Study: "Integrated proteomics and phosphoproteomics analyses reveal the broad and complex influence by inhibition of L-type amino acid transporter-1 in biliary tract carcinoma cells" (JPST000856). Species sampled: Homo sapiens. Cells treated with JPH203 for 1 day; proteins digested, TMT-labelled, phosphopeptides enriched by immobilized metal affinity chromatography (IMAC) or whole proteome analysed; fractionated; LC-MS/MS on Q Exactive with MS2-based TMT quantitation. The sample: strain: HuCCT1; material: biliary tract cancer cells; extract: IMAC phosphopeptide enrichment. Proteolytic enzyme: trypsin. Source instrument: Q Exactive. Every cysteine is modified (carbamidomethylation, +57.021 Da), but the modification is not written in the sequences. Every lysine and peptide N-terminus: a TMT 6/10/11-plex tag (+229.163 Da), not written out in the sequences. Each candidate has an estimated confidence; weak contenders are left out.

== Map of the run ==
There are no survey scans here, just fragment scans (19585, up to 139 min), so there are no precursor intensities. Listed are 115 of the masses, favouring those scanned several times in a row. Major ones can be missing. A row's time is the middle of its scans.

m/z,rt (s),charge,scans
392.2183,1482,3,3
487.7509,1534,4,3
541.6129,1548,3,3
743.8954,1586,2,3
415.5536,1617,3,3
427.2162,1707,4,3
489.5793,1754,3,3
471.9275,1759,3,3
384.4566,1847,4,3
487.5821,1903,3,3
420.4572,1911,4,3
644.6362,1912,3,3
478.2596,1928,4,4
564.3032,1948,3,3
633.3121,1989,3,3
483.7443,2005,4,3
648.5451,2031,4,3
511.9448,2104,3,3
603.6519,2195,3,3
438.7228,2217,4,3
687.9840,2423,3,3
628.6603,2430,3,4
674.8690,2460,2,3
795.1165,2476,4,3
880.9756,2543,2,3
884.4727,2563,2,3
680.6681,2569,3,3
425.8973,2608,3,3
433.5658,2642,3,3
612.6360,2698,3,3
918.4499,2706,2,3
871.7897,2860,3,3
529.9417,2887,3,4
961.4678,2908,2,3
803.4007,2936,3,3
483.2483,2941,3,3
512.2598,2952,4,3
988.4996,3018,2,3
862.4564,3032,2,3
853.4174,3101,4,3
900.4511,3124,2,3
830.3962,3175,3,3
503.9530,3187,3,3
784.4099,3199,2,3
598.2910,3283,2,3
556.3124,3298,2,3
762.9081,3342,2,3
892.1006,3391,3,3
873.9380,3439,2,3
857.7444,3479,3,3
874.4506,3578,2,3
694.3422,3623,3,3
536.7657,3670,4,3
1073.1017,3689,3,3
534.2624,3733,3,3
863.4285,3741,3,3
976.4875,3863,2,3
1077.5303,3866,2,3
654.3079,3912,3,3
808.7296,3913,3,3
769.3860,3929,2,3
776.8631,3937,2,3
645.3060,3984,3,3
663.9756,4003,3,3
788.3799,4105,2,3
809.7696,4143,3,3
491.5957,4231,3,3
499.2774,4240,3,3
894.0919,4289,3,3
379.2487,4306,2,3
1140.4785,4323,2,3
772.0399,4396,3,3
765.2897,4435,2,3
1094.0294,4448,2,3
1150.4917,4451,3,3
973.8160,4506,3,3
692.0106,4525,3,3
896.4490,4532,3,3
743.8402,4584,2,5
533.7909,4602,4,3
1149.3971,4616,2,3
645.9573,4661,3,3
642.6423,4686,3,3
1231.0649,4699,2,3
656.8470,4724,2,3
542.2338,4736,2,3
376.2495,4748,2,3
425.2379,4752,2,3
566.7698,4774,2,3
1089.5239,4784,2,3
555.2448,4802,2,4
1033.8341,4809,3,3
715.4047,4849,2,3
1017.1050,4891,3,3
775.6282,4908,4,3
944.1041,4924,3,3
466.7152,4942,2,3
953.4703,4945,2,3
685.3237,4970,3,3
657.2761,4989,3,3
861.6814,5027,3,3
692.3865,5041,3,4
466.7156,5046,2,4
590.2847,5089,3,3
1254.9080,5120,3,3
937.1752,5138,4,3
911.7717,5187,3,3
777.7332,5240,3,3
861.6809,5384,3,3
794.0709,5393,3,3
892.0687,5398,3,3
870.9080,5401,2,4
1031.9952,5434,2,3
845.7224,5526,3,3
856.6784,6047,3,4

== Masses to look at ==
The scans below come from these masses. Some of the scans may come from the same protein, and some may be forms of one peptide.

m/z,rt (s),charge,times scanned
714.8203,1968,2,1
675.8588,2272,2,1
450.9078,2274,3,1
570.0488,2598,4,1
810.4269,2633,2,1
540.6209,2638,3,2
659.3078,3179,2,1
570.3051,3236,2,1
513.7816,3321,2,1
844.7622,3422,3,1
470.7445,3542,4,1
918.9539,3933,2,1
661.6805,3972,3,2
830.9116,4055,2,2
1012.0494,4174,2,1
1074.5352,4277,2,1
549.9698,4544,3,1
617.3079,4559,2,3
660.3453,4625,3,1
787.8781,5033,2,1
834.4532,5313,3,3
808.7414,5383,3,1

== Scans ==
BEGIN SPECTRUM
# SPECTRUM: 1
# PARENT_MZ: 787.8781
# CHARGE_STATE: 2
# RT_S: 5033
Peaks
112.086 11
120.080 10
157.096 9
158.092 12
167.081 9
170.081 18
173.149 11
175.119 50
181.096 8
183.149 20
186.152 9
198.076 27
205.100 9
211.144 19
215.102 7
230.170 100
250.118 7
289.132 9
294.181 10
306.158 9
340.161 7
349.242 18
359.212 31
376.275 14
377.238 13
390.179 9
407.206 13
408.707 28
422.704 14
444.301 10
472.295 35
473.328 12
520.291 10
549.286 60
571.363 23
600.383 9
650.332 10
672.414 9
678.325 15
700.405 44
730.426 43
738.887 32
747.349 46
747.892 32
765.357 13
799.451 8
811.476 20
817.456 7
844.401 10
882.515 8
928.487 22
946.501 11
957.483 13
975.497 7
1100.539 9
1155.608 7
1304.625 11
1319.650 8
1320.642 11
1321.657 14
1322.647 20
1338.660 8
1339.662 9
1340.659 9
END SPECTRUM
Annotated peaks:
  112.086 imm(R-NH3)
  120.080 imm(F)
  158.092 y1-NH3
  175.119 y1
  230.170 whole tag
  289.132 y2-NH3
  306.158 y2
  349.242 a1
  377.238 b1
  390.179 y3-NH3
  407.206 y3
  520.291 y4
  549.286 b3
  650.332 a4
  678.325 b4
  730.426 y6
  738.887 precursor-H3PO4^2
  747.349 b5-H3PO4
  799.451 y7-H3PO4
  844.401 b6-H3PO4
  928.487 y8-H3PO4
  957.483 b7-H3PO4
  1100.539 y10-H3PO4
ID: FGDES(ph)PLLTMR, 99%

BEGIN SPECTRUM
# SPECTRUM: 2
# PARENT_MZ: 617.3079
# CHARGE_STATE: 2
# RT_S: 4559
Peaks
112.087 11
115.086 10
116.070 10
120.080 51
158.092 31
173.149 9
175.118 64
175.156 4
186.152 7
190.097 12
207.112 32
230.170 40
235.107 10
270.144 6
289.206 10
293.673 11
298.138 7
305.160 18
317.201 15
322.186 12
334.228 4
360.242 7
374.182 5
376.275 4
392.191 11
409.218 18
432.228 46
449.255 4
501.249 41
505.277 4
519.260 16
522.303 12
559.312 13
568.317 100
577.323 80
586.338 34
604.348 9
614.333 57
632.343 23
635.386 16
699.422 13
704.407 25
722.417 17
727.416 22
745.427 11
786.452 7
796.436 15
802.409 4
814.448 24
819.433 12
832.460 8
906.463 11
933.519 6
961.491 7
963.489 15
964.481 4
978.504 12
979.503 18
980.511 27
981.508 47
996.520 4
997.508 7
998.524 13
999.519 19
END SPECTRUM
Annotated peaks:
  112.087 imm(R-NH3)
  120.080 imm(F)
  158.092 y1-NH3
  175.118 y1
  207.112 internal SF-CO
  230.170 whole tag
  235.107 internal SF
  289.206 a1
  305.160 y2-NH3
  317.201 b1
  322.186 y2
  392.191 y3-NH3
  409.218 y3
  432.228 b2
  501.249 b3-H3PO4
  505.277 y4-NH3
  522.303 y4
  568.317 precursor-H3PO4^2
  614.333 b4-H3PO4
  635.386 y5
  704.407 y6-H3PO4
  727.416 b5-H3PO4
  814.448 b6-H3PO4
  819.433 y7-H3PO4
ID: SDS(ph)LLSFR, 99%

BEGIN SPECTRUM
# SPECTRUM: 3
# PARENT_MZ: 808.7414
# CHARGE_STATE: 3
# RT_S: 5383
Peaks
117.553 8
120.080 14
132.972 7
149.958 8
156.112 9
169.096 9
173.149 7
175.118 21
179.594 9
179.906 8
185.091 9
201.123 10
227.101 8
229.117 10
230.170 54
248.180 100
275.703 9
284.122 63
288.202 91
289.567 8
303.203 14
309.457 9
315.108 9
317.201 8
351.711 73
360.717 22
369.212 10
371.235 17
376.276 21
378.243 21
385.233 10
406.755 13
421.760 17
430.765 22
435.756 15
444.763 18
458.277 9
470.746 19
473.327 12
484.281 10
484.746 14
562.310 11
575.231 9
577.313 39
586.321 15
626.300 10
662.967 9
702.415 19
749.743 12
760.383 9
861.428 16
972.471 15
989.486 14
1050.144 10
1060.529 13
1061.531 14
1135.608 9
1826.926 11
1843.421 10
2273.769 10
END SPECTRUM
Annotated peaks: nothing assigned
ID: unidentified

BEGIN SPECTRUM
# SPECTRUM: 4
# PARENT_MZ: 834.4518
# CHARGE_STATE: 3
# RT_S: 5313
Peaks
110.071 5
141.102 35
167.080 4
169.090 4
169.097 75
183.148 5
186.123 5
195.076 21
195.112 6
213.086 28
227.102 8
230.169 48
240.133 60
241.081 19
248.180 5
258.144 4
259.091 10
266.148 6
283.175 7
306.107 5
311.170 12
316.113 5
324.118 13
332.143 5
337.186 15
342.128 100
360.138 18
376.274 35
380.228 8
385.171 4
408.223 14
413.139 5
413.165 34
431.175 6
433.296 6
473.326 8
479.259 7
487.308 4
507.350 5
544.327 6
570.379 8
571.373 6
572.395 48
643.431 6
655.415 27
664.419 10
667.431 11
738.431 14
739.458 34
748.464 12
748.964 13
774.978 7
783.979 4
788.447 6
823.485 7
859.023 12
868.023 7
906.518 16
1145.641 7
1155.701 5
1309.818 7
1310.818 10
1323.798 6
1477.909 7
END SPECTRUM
Annotated peaks: nothing assigned
ID: unknown

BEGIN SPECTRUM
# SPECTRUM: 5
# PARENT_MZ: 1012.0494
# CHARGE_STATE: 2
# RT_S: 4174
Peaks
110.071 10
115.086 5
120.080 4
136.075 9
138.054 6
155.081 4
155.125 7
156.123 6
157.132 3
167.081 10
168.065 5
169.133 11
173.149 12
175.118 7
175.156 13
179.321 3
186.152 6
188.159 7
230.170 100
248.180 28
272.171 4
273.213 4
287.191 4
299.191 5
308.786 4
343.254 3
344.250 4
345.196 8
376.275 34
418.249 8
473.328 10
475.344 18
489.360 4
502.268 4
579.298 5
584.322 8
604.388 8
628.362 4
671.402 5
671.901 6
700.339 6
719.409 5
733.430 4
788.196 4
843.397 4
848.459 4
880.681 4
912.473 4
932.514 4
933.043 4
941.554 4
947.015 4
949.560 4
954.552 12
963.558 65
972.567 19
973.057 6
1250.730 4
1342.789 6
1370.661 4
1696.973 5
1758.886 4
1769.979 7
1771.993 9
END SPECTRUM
Annotated peaks:
  230.170 whole tag
  376.275 y1
  418.249 b2
  475.344 y2
  584.322 b4-H3PO4
  604.388 y3
  671.402 y9^2
  671.901 y9^2 iso1
  733.430 y4
ID: TSPS(ph)PIRIEEEVK, 85% or something else, 15%

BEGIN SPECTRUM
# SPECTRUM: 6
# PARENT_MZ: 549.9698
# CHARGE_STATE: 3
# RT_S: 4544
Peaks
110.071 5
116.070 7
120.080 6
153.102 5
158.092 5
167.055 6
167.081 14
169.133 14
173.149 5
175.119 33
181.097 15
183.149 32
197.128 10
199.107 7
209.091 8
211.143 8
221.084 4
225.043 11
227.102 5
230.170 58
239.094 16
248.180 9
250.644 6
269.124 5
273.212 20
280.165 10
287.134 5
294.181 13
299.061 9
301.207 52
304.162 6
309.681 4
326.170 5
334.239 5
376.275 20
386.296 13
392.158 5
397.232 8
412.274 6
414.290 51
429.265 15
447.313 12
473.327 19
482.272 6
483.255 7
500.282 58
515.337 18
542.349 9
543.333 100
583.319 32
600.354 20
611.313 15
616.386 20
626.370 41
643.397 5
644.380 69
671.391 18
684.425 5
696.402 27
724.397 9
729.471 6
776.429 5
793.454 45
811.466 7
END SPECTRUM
Annotated peaks:
  158.092 y1-NH3
  169.133 internal PV-CO
  175.119 y1
  183.149 internal IP-CO
  197.128 internal PV
  211.143 internal IP
  230.170 whole tag
  250.644 y4^2
  273.212 a1
  287.134 y2-NH3
  301.207 b1
  304.162 y2
  326.170 internal PVE
  386.296 a2
  392.158 internal PIT(ph)
  397.232 y7-H3PO4^2
  414.290 b2
  482.272 y4-H2O
  483.255 y4-NH3
  500.282 y4
  515.337 a3
  543.333 b3
  583.319 y5-H3PO4
  616.386 a4
  626.370 b4-H2O
  644.380 b4
  696.402 y6-H3PO4
  793.454 y7-H3PO4
ID: ALETIPIT(ph)PVER, 99%

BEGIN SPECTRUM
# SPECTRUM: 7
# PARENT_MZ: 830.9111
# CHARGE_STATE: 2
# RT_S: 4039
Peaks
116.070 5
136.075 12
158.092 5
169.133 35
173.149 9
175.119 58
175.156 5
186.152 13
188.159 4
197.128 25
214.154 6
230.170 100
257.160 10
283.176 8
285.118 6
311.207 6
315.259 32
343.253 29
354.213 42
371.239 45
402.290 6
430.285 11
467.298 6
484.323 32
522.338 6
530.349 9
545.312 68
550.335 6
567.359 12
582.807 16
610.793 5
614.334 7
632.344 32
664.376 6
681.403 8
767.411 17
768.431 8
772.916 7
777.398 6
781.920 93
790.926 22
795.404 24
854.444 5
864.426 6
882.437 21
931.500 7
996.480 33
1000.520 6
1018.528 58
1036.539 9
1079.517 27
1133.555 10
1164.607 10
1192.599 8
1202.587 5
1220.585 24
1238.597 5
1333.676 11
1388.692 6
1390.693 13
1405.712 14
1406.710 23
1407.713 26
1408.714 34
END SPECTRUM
Annotated peaks:
  136.075 imm(Y)
  158.092 y1-NH3
  169.133 internal PV-CO
  175.119 y1
  197.128 internal PV
  230.170 whole tag
  257.160 y2-NH3
  315.259 a1
  343.253 b1
  354.213 y3-NH3
  371.239 y3
  402.290 a2
  430.285 b2
  467.298 y4-NH3
  484.323 y4
  545.312 b3
  567.359 y5-H3PO4
  610.793 y11-H3PO4^2
  614.334 b4-H2O
  632.344 b4
  681.403 y6-H3PO4
  767.411 a5
  768.431 y7-H3PO4
  777.398 b5-H2O
  781.920 precursor-H3PO4^2
  795.404 b5
  854.444 a6
  864.426 b6-H2O
  882.437 b6
  931.500 y8-H3PO4
  996.480 b7
  1018.528 y9-H3PO4
  1079.517 b8-H3PO4
  1133.555 y10-H3PO4
  1192.599 b9-H3PO4
  1220.585 y11-H3PO4
ID: LSDSYSNT(ph)LPVR, 99%

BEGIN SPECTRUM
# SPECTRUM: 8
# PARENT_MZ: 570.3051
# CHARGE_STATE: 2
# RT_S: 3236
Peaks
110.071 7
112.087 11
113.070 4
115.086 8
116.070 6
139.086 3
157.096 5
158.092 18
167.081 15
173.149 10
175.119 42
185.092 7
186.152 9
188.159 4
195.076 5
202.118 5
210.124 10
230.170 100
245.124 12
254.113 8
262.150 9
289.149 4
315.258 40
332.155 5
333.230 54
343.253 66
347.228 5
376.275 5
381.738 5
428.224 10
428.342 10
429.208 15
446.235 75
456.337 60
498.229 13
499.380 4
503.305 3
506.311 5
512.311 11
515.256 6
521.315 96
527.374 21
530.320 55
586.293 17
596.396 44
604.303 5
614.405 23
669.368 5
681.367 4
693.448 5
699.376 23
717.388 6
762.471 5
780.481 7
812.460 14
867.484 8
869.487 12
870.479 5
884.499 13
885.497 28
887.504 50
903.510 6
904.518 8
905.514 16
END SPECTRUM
Annotated peaks:
  112.087 imm(R-NH3)
  157.096 internal PS-CO
  158.092 y1-NH3
  167.081 internal PS-H2O
  175.119 y1
  185.092 internal PS
  230.170 whole tag
  245.124 y2-NH3
  262.150 y2
  315.258 a1
  332.155 y3-NH3
  343.253 b1
  428.224 y4-H2O
  428.342 a2
  429.208 y4-NH3
  446.235 y4
  456.337 b2
  499.380 a3
  515.256 y5-H3PO4
  521.315 precursor-H3PO4^2
  527.374 b3
  586.293 y6-H3PO4
  596.396 b4-H3PO4
  693.448 b5-H3PO4
  699.376 y7-H3PO4
  780.481 b6-H3PO4
ID: LLAS(ph)PSSR, 99%

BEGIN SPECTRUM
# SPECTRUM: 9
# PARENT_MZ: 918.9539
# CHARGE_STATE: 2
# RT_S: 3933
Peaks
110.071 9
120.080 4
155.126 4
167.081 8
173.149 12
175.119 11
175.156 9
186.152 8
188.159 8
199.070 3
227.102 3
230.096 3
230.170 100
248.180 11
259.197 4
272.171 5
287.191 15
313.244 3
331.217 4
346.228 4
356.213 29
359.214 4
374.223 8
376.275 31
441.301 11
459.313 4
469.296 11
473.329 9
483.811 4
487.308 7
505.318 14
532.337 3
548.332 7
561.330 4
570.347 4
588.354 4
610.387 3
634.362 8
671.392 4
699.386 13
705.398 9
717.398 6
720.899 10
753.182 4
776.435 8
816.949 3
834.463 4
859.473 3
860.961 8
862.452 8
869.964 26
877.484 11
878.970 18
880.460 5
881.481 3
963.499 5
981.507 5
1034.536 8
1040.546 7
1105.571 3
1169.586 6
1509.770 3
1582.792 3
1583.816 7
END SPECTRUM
Annotated peaks:
  230.170 whole tag
  259.197 a1
  287.191 b1
  346.228 a2
  356.213 b2-H2O
  374.223 b2
  376.275 y1
  459.313 a3
  469.296 b3-H2O
  487.308 b3
  505.318 y2
  570.347 b4-H3PO4
  634.362 y3
  699.386 b5-H3PO4
  705.398 y4
  776.435 y5
  859.473 y6-H2O
  862.452 b6-H3PO4
  869.964 precursor-H3PO4^2
  877.484 y6
  963.499 b7-H3PO4
  1034.536 b8-H3PO4
  1040.546 y7
  1105.571 b9-H3PO4
  1169.586 y8
ID: GSIT(ph)EYTAAEEK, 70% or GS(ph)ITEYTAAEEK, 20% or GSITEYT(ph)AAEEK, 5%
These differ only in where the modification sits.

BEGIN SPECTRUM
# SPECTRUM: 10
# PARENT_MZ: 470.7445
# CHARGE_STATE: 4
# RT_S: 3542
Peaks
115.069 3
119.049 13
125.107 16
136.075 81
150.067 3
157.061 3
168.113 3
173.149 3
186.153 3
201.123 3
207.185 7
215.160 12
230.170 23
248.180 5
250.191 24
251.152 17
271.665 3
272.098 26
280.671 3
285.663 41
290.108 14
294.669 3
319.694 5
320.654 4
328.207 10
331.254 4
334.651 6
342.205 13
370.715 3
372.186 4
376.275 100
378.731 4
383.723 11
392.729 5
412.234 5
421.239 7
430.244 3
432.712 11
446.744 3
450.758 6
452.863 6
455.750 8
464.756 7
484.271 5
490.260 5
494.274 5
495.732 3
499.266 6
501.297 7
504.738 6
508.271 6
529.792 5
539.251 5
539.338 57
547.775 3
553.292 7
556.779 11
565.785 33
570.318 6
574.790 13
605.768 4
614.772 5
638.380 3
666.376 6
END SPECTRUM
Annotated peaks:
  136.075 imm(Y)
  230.170 whole tag
  251.152 b2^2
  285.663 b3-H3PO4^2
  334.651 b3^2
  342.205 b4-H3PO4^2
  376.275 y1
  392.729 b5-H3PO4^2
  421.239 b6-H3PO4^2
  432.712 b5-H2O^2
  464.756 b7-H3PO4^2
  484.271 b2-NH3
  501.297 b2
  504.738 b7-H2O^2
  508.271 b8-H3PO4^2
  539.338 y2
  565.785 b9-H3PO4^2
  570.318 b3-H3PO4
  605.768 b9-H2O^2
  614.772 b9^2
ID: RDS(ph)LTGSSDLYK, 99%

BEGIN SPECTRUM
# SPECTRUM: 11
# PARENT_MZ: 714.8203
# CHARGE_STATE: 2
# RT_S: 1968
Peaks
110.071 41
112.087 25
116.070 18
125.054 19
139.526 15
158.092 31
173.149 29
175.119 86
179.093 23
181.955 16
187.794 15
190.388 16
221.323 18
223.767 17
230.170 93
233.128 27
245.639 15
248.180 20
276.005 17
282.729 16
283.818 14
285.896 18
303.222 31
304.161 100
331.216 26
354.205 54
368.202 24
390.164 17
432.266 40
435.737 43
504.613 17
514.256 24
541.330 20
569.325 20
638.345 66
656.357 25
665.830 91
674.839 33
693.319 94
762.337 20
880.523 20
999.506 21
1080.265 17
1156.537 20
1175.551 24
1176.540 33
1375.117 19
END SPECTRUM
Annotated peaks:
  110.071 imm(H)
  112.087 imm(R-NH3)
  158.092 y1-NH3
  175.119 y1
  230.170 whole tag
  303.222 a1
  304.161 y2
  331.216 b1
  368.202 b5-H3PO4^2
  390.164 internal PYE
  432.266 b2
  514.256 b7-H3PO4^2
  541.330 a3
  569.325 b3
  638.345 b4-H3PO4
  665.830 precursor-H3PO4^2
  693.319 y5
  762.337 y6-H3PO4
  1156.537 b8-H3PO4
ID: TTHS(ph)PYEER, 99%

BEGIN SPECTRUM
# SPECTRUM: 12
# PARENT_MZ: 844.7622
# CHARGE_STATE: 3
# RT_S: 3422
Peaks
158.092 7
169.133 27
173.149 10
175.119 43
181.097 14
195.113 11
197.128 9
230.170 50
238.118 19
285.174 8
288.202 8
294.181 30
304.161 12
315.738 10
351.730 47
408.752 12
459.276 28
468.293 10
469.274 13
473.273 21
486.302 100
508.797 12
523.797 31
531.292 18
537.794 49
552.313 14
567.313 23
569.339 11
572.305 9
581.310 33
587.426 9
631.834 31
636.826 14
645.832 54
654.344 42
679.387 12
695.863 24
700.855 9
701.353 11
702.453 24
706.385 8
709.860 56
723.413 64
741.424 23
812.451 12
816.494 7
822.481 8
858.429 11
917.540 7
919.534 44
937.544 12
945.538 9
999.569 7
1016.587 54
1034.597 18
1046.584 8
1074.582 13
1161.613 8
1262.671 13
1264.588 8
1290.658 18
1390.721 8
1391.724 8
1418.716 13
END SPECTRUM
Annotated peaks:
  158.092 y1-NH3
  169.133 internal PV-CO
  175.119 y1
  195.113 internal PP
  197.128 internal PV
  230.170 whole tag
  285.174 y5-H3PO4^2
  288.202 y2
  294.181 internal PPV
  351.730 b2^2
  408.752 b3^2
  468.293 y4-H2O
  469.274 y4-NH3
  473.273 b4^2
  486.302 y4
  508.797 y10-H3PO4^2
  537.794 b5^2
  569.339 y5-H3PO4
  572.305 b6-H2O^2
  581.310 b6^2
  587.426 b1
  636.826 b7-H2O^2
  645.832 b7^2
  700.855 b8-H2O^2
  701.353 b8-NH3^2
  702.453 b2
  709.860 b8^2
  723.413 y7-H3PO4
  816.494 b3
  822.481 y8-H3PO4
  917.540 a4
  919.534 y9-H3PO4
  945.538 b4
  1016.587 y10-H3PO4
  1046.584 a5
  1074.582 b5
  1161.613 b6
  1290.658 b7
  1390.721 a8
  1391.724 a8 iso1
  1418.716 b8
ID: KDNEESEQPPVPGT(ph)PTLR, 99%

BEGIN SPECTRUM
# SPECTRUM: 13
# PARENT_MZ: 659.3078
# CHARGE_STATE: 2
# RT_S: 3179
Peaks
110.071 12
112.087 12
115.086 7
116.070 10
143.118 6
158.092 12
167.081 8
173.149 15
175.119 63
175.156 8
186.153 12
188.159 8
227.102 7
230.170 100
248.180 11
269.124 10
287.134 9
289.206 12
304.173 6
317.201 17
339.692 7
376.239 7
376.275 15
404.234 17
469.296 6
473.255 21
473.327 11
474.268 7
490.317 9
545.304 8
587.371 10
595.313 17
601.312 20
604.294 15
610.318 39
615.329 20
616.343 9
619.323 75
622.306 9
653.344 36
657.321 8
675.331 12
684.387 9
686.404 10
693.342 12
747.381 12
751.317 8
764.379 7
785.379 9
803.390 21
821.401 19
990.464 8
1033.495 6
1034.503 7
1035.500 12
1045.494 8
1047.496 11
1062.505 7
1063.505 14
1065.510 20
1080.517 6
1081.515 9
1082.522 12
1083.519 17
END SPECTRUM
Annotated peaks:
  112.087 imm(R-NH3)
  158.092 y1-NH3
  175.119 y1
  230.170 whole tag
  287.134 y2-NH3
  289.206 a1
  317.201 b1
  376.239 a2
  404.234 b2
  473.255 b3-H3PO4
  474.268 y4
  545.304 y5
  604.294 b4-H3PO4
  610.318 precursor-H3PO4^2
  616.343 y6
  675.331 b5-H3PO4
  747.381 y7
  803.390 b7-H3PO4
ID: SSS(ph)MAAGLER, 98%

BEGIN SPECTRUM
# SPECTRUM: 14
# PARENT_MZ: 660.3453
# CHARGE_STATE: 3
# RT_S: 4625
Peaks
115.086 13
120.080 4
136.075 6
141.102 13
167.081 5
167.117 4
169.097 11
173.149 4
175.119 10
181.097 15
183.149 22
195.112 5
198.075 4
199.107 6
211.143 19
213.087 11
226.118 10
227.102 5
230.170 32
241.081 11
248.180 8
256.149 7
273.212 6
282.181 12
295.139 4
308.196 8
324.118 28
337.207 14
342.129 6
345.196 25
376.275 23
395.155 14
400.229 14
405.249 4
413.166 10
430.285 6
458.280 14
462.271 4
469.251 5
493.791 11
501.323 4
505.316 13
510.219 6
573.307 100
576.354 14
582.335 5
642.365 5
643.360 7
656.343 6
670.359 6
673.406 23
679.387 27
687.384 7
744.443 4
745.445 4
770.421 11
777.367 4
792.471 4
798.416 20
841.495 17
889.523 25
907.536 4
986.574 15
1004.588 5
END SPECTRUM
Annotated peaks:
  175.119 y1
  230.170 whole tag
  308.196 internal PPL
  345.196 b1
  400.229 y3
  405.249 internal PPPL
  430.285 a2
  458.280 b2
  469.251 y4-H3PO4
  493.791 y9-H3PO4^2
  573.307 b3
  582.335 y5-H3PO4
  642.365 a4
  670.359 b4
  679.387 y6-H3PO4
  770.421 a5
  777.367 y6
  792.471 y7-H3PO4
  798.416 b5
  889.523 y8-H3PO4
  986.574 y9-H3PO4
ID: DLDPQPPPLPLS(ph)PQR, 99%

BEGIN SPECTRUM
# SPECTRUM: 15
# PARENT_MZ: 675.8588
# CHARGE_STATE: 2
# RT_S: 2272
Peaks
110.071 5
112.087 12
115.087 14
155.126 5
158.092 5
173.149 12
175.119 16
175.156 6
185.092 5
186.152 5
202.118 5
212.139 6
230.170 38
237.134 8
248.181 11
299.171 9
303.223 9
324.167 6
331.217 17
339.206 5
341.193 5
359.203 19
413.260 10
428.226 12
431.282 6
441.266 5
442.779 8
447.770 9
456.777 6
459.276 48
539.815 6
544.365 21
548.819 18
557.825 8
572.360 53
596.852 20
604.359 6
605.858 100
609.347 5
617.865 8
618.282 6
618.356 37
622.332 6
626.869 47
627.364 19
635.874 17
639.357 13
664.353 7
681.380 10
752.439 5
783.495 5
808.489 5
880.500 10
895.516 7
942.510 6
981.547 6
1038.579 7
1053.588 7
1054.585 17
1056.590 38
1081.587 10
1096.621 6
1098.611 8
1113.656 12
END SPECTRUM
Annotated peaks:
  112.087 imm(R-NH3)
  158.092 y1-NH3
  175.119 y1
  230.170 whole tag
  303.223 a1
  331.217 b1
  341.193 y3-H2O
  359.203 y3
  413.260 b5^2
  428.226 y4-H3PO4
  431.282 a2
  441.266 b2-H2O
  447.770 b6-H3PO4^2
  459.276 b2
  539.815 b8-H3PO4^2
  544.365 a3
  572.360 b3
  626.869 precursor-H3PO4^2
  681.380 y6-H3PO4
  808.489 b5-NH3
ID: TQIPRS(ph)PSR, 55% or TQIPRSPS(ph)R, 40%
These differ only in where the modification sits.

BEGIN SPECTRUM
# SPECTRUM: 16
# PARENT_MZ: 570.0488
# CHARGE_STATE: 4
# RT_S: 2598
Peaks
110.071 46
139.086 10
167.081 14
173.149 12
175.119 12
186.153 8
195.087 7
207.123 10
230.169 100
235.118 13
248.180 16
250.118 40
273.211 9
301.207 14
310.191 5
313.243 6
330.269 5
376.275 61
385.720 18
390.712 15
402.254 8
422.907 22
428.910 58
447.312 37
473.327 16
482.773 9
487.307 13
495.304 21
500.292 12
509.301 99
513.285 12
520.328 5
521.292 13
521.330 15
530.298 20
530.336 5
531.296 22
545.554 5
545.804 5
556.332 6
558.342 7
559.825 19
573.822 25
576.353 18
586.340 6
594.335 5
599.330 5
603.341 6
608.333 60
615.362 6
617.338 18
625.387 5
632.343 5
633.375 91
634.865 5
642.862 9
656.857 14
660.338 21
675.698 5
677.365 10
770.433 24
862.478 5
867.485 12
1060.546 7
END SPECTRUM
Annotated peaks:
  110.071 imm(H)
  195.087 internal HG
  207.123 internal PH-CO
  230.169 whole tag
  235.118 internal PH
  273.211 a1
  301.207 b1
  376.275 y1
  385.720 y5^2
  402.254 a2
  447.312 y2
  482.773 y7^2
  487.307 internal EK
  500.292 b5-H2O^2
  509.301 b5^2
  513.285 b3-H2O
  531.296 b3
  545.554 precursor-H3PO4^4
  545.804 precursor-H3PO4^4 iso1
  558.342 y3-H2O
  573.822 b6^2
  576.353 y3
  608.333 b7-H3PO4^2
  615.362 y4-H2O
  632.343 a4
  633.375 y4
  656.857 b8-H3PO4^2
  660.338 b4
  770.433 y5
  867.485 y6
ID: AETEKQ(deam)S(ph)PPHGEAK, 90%

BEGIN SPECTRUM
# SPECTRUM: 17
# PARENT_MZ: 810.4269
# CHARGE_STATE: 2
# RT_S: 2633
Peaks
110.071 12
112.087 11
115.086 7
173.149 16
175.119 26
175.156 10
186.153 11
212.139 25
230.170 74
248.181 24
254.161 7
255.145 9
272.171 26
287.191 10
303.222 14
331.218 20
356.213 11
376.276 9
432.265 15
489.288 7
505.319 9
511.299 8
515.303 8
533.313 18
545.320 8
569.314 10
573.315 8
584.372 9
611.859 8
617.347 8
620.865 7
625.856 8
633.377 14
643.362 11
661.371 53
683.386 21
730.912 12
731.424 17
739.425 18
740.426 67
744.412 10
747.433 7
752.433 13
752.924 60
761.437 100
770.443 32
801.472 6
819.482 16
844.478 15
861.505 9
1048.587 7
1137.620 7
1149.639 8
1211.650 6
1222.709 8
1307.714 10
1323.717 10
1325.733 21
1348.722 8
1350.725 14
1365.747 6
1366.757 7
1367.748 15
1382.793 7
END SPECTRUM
Annotated peaks:
  112.087 imm(R-NH3)
  175.119 y1
  230.170 whole tag
  254.161 y2-H2O
  255.145 y2-NH3
  272.171 y2
  303.222 a1
  331.218 b1
  432.265 b2
  505.319 a3
  511.299 y5-H3PO4
  515.303 b3-H2O
  533.313 b3
  569.314 b9-H3PO4^2
  625.856 b10-H3PO4^2
  633.377 a4
  643.362 b4-H2O
  661.371 b4
  761.437 precursor-H3PO4^2
  861.505 y8-H3PO4
  1137.620 b9-H3PO4
ID: TTTQPPRGS(ph)IPR, 99%

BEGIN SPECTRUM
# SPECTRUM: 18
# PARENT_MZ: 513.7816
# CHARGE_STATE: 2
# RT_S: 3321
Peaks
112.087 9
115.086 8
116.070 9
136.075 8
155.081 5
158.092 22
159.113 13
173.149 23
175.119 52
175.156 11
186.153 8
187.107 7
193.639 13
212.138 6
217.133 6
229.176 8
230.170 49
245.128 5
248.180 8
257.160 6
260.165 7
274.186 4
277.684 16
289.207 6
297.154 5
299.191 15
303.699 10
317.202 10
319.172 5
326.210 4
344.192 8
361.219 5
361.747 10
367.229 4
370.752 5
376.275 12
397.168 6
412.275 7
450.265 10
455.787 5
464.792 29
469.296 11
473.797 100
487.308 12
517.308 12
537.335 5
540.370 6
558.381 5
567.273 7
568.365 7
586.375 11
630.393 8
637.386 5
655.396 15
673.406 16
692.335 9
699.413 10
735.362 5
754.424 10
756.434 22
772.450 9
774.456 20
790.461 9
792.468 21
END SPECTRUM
Annotated peaks:
  112.087 imm(R-NH3)
  158.092 y1-NH3
  175.119 y1
  230.170 whole tag
  257.160 y2-NH3
  274.186 y2
  344.192 y3-NH3
  361.219 y3
  397.168 b1
  412.275 b2-H3PO4
  464.792 precursor-H3PO4^2
  469.296 b3-H3PO4
  517.308 y5
  567.273 b3
  568.365 b4-H3PO4
  630.393 y6
  655.396 b5-H3PO4
  735.362 b5-H2O
ID: S(ph)LGVSVR, 99%

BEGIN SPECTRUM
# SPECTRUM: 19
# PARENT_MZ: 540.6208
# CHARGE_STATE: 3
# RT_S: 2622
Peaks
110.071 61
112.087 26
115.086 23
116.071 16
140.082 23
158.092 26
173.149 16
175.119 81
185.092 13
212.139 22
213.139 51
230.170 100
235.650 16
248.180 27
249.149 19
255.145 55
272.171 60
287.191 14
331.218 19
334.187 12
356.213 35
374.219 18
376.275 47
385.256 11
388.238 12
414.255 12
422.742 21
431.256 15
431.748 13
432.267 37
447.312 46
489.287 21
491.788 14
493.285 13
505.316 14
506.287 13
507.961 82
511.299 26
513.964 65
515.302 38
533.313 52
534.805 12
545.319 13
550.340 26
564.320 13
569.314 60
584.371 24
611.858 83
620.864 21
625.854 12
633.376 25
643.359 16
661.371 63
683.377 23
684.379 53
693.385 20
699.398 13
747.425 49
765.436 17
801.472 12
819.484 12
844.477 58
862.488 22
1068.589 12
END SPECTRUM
Same neutral mass as scan 17, in a different charge state and at about the same time. The peaks in common include scan 17's b1, b2, b3, b4, y1 and y2.
Annotated peaks:
  112.087 imm(R-NH3)
  158.092 y1-NH3
  175.119 y1
  230.170 whole tag
  255.145 y2-NH3
  272.171 y2
  331.218 b1
  385.256 y3
  414.255 b2-H2O
  431.256 y8-H3PO4^2
  432.267 b2
  505.316 a3
  506.287 b7^2
  507.961 precursor-H3PO4^3
  511.299 y5-H3PO4
  515.302 b3-H2O
  533.313 b3
  534.805 b8^2
  569.314 b9-H3PO4^2
  625.854 b10-H3PO4^2
  633.376 a4
  643.359 b4-H2O
  661.371 b4
ID: TTTQPPRGS(ph)IPR, 99%

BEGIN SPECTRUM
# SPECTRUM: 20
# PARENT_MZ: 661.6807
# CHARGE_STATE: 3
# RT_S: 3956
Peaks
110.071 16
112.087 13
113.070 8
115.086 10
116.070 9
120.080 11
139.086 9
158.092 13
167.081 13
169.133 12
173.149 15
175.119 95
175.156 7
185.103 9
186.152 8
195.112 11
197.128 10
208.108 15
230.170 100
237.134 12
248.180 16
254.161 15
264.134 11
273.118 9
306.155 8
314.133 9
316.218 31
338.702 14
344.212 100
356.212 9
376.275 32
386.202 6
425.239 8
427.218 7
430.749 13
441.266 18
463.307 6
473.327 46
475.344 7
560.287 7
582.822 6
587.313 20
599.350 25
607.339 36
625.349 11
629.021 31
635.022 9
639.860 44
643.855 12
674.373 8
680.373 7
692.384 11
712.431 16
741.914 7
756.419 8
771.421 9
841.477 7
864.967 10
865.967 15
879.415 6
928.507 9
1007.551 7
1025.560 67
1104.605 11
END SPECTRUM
Annotated peaks:
  112.087 imm(R-NH3)
  158.092 y1-NH3
  169.133 internal PV-CO
  175.119 y1
  195.112 internal PP
  197.128 internal PV
  230.170 whole tag
  254.161 internal PR
  273.118 y2-NH3
  316.218 a1
  344.212 b1
  386.202 y3-NH3
  425.239 internal PVLD
  430.749 b6-H2O^2
  441.266 b2
  587.313 b9-H3PO4^2
  599.350 y5
  607.339 b4-H2O
  625.349 b4
  629.021 precursor-H3PO4^3
  643.855 b10-H3PO4^2
  674.373 y12-H3PO4^2
  692.384 b11-H3PO4^2
  712.431 y6
  741.914 b12-H3PO4^2
  771.421 y14-H3PO4^2
  841.477 y7
  1007.551 y9-H3PO4
ID: NPPSPRPS(ph)Q(deam)LPVLDR, 85% or something else, 15%

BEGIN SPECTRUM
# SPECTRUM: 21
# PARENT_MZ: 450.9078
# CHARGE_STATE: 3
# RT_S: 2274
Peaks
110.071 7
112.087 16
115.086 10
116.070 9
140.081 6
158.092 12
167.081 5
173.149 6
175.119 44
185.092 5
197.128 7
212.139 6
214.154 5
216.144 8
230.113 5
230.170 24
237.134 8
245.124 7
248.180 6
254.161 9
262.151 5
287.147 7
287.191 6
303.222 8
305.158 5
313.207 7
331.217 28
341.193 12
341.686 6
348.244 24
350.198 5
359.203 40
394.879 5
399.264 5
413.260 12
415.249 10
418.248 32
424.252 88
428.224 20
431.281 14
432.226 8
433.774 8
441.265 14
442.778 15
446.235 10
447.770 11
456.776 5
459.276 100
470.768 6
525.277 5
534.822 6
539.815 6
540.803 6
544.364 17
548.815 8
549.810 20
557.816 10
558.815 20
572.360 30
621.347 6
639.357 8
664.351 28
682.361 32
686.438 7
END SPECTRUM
Annotated peaks:
  112.087 imm(R-NH3)
  158.092 y1-NH3
  167.081 internal PS-H2O
  175.119 y1
  185.092 internal PS
  230.170 whole tag
  245.124 y2-NH3
  254.161 internal PR
  262.151 y2
  303.222 a1
  331.217 b1
  341.193 y3-H2O
  359.203 y3
  413.260 b5^2
  418.248 precursor-H3PO4^3
  428.224 y4-H3PO4
  431.281 a2
  441.265 b2-H2O
  447.770 b6-H3PO4^2
  459.276 b2
  539.815 b8-H3PO4^2
  544.364 a3
  572.360 b3
ID: TQIPRS(ph)PSR, 99%

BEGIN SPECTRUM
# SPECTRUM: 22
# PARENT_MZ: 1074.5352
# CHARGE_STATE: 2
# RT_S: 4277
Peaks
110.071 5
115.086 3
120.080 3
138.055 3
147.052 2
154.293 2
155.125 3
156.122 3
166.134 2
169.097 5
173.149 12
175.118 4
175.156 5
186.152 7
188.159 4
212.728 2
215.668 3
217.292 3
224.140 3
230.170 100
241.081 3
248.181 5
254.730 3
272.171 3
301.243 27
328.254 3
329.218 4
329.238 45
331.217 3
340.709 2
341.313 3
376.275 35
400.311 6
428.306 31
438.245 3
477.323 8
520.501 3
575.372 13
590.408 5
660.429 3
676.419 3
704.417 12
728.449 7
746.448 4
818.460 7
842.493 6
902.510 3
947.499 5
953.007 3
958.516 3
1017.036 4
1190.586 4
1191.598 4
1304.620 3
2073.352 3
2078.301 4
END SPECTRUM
Annotated peaks:
  120.080 imm(F)
  230.170 whole tag
  301.243 a1
  329.238 b1
  376.275 y1
  400.311 a2
  428.306 b2
  477.323 y2
  575.372 b3
  590.408 y3
  676.419 a4
  704.417 b4
  818.460 b5
  947.499 b6
  1190.586 b8
  1191.598 b8 iso1
  1304.620 b9
ID: VVFENEQDNSS(ph)LTK, 55% or VVFENEQDNS(ph)SLTK, 40%
These differ only in where the modification sits.

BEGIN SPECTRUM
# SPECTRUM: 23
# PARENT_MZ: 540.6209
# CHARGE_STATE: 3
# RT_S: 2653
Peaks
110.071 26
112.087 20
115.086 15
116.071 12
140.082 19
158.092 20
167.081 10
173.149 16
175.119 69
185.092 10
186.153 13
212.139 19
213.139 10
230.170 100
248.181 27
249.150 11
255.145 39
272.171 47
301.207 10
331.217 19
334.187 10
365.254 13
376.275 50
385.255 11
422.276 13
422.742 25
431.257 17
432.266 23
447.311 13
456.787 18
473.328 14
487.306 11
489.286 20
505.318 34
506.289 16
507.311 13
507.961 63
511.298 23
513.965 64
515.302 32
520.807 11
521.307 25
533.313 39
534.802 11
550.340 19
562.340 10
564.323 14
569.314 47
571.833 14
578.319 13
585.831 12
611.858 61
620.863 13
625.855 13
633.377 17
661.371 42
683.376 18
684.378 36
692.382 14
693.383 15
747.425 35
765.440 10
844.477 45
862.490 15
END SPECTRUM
The same precursor as scan 19. Shared peaks include scan 19's b2, b3, b4, b7^2, b8^2, y1, y2 and y3.
Annotated peaks:
  112.087 imm(R-NH3)
  158.092 y1-NH3
  175.119 y1
  230.170 whole tag
  255.145 y2-NH3
  272.171 y2
  331.217 b1
  385.255 y3
  431.257 y8-H3PO4^2
  432.266 b2
  505.318 a3
  506.289 b7^2
  507.961 precursor-H3PO4^3
  511.298 y5-H3PO4
  515.302 b3-H2O
  533.313 b3
  534.802 b8^2
  569.314 b9-H3PO4^2
  625.855 b10-H3PO4^2
  633.377 a4
  661.371 b4
ID: TTTQPPRGS(ph)IPR, 99%

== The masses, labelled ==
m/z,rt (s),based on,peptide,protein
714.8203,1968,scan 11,TTHS(ph)PYEER,RBM15B
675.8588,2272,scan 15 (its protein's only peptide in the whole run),TQIPRS(ph)PSR (site uncertain),RAB42 (rests on one peptide)
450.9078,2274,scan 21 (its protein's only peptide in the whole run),TQIPRS(ph)PSR,RAB42 (rests on one peptide)
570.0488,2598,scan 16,AETEKQ(deam)S(ph)PPHGEAK,ARFGEF1
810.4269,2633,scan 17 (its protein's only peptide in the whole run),TTTQPPRGS(ph)IPR,FAM241B (rests on one peptide)
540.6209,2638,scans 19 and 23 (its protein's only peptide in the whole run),TTTQPPRGS(ph)IPR,FAM241B (rests on one peptide)
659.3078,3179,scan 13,SSS(ph)MAAGLER,BAIAP2
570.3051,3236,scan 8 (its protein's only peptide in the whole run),LLAS(ph)PSSR,NCAPH (rests on one peptide)
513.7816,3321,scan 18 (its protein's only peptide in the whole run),S(ph)LGVSVR,OVOL2 (rests on one peptide)
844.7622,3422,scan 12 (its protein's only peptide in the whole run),KDNEESEQPPVPGT(ph)PTLR,ABCC4 (rests on one peptide)
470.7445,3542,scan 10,RDS(ph)LTGSSDLYK,PUM1
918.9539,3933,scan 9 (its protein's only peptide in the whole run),GSIT(ph)EYTAAEEK (site uncertain),BNIP2 (rests on one peptide)
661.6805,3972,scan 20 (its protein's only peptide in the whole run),NPPSPRPS(ph)Q(deam)LPVLDR,SRCAP (rests on one peptide)
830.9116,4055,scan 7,LSDSYSNT(ph)LPVR,BAIAP2
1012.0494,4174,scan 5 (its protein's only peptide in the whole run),TSPS(ph)PIRIEEEVK,KAT6B (rests on one peptide)
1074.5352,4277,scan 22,VVFENEQDNSS(ph)LTK (site uncertain),BLTP1
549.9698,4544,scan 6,ALETIPIT(ph)PVER,BLTP1
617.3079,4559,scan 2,SDS(ph)LLSFR,CDC42EP1
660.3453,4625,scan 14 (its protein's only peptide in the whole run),DLDPQPPPLPLS(ph)PQR,CELSR3 (rests on one peptide)
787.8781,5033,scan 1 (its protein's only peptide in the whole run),FGDES(ph)PLLTMR,BTBD7 (rests on one peptide)
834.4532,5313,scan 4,unlabelled,-
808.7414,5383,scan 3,unlabelled,-

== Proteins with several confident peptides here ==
- Scans 6 and 22: 2 peptides of Bridge-like lipid transfer protein family member 1 (BLTP1, Q2LD37). These scans cover residues 2745-2758 and 3989-4000 of its 5005 residues.
- Scans 7 and 13: 2 peptides of BAR/IMD domain-containing adapter protein 2 (BAIAP2, Q9UQB8). These scans cover residues 333-344 and 364-373 of its 552 residues.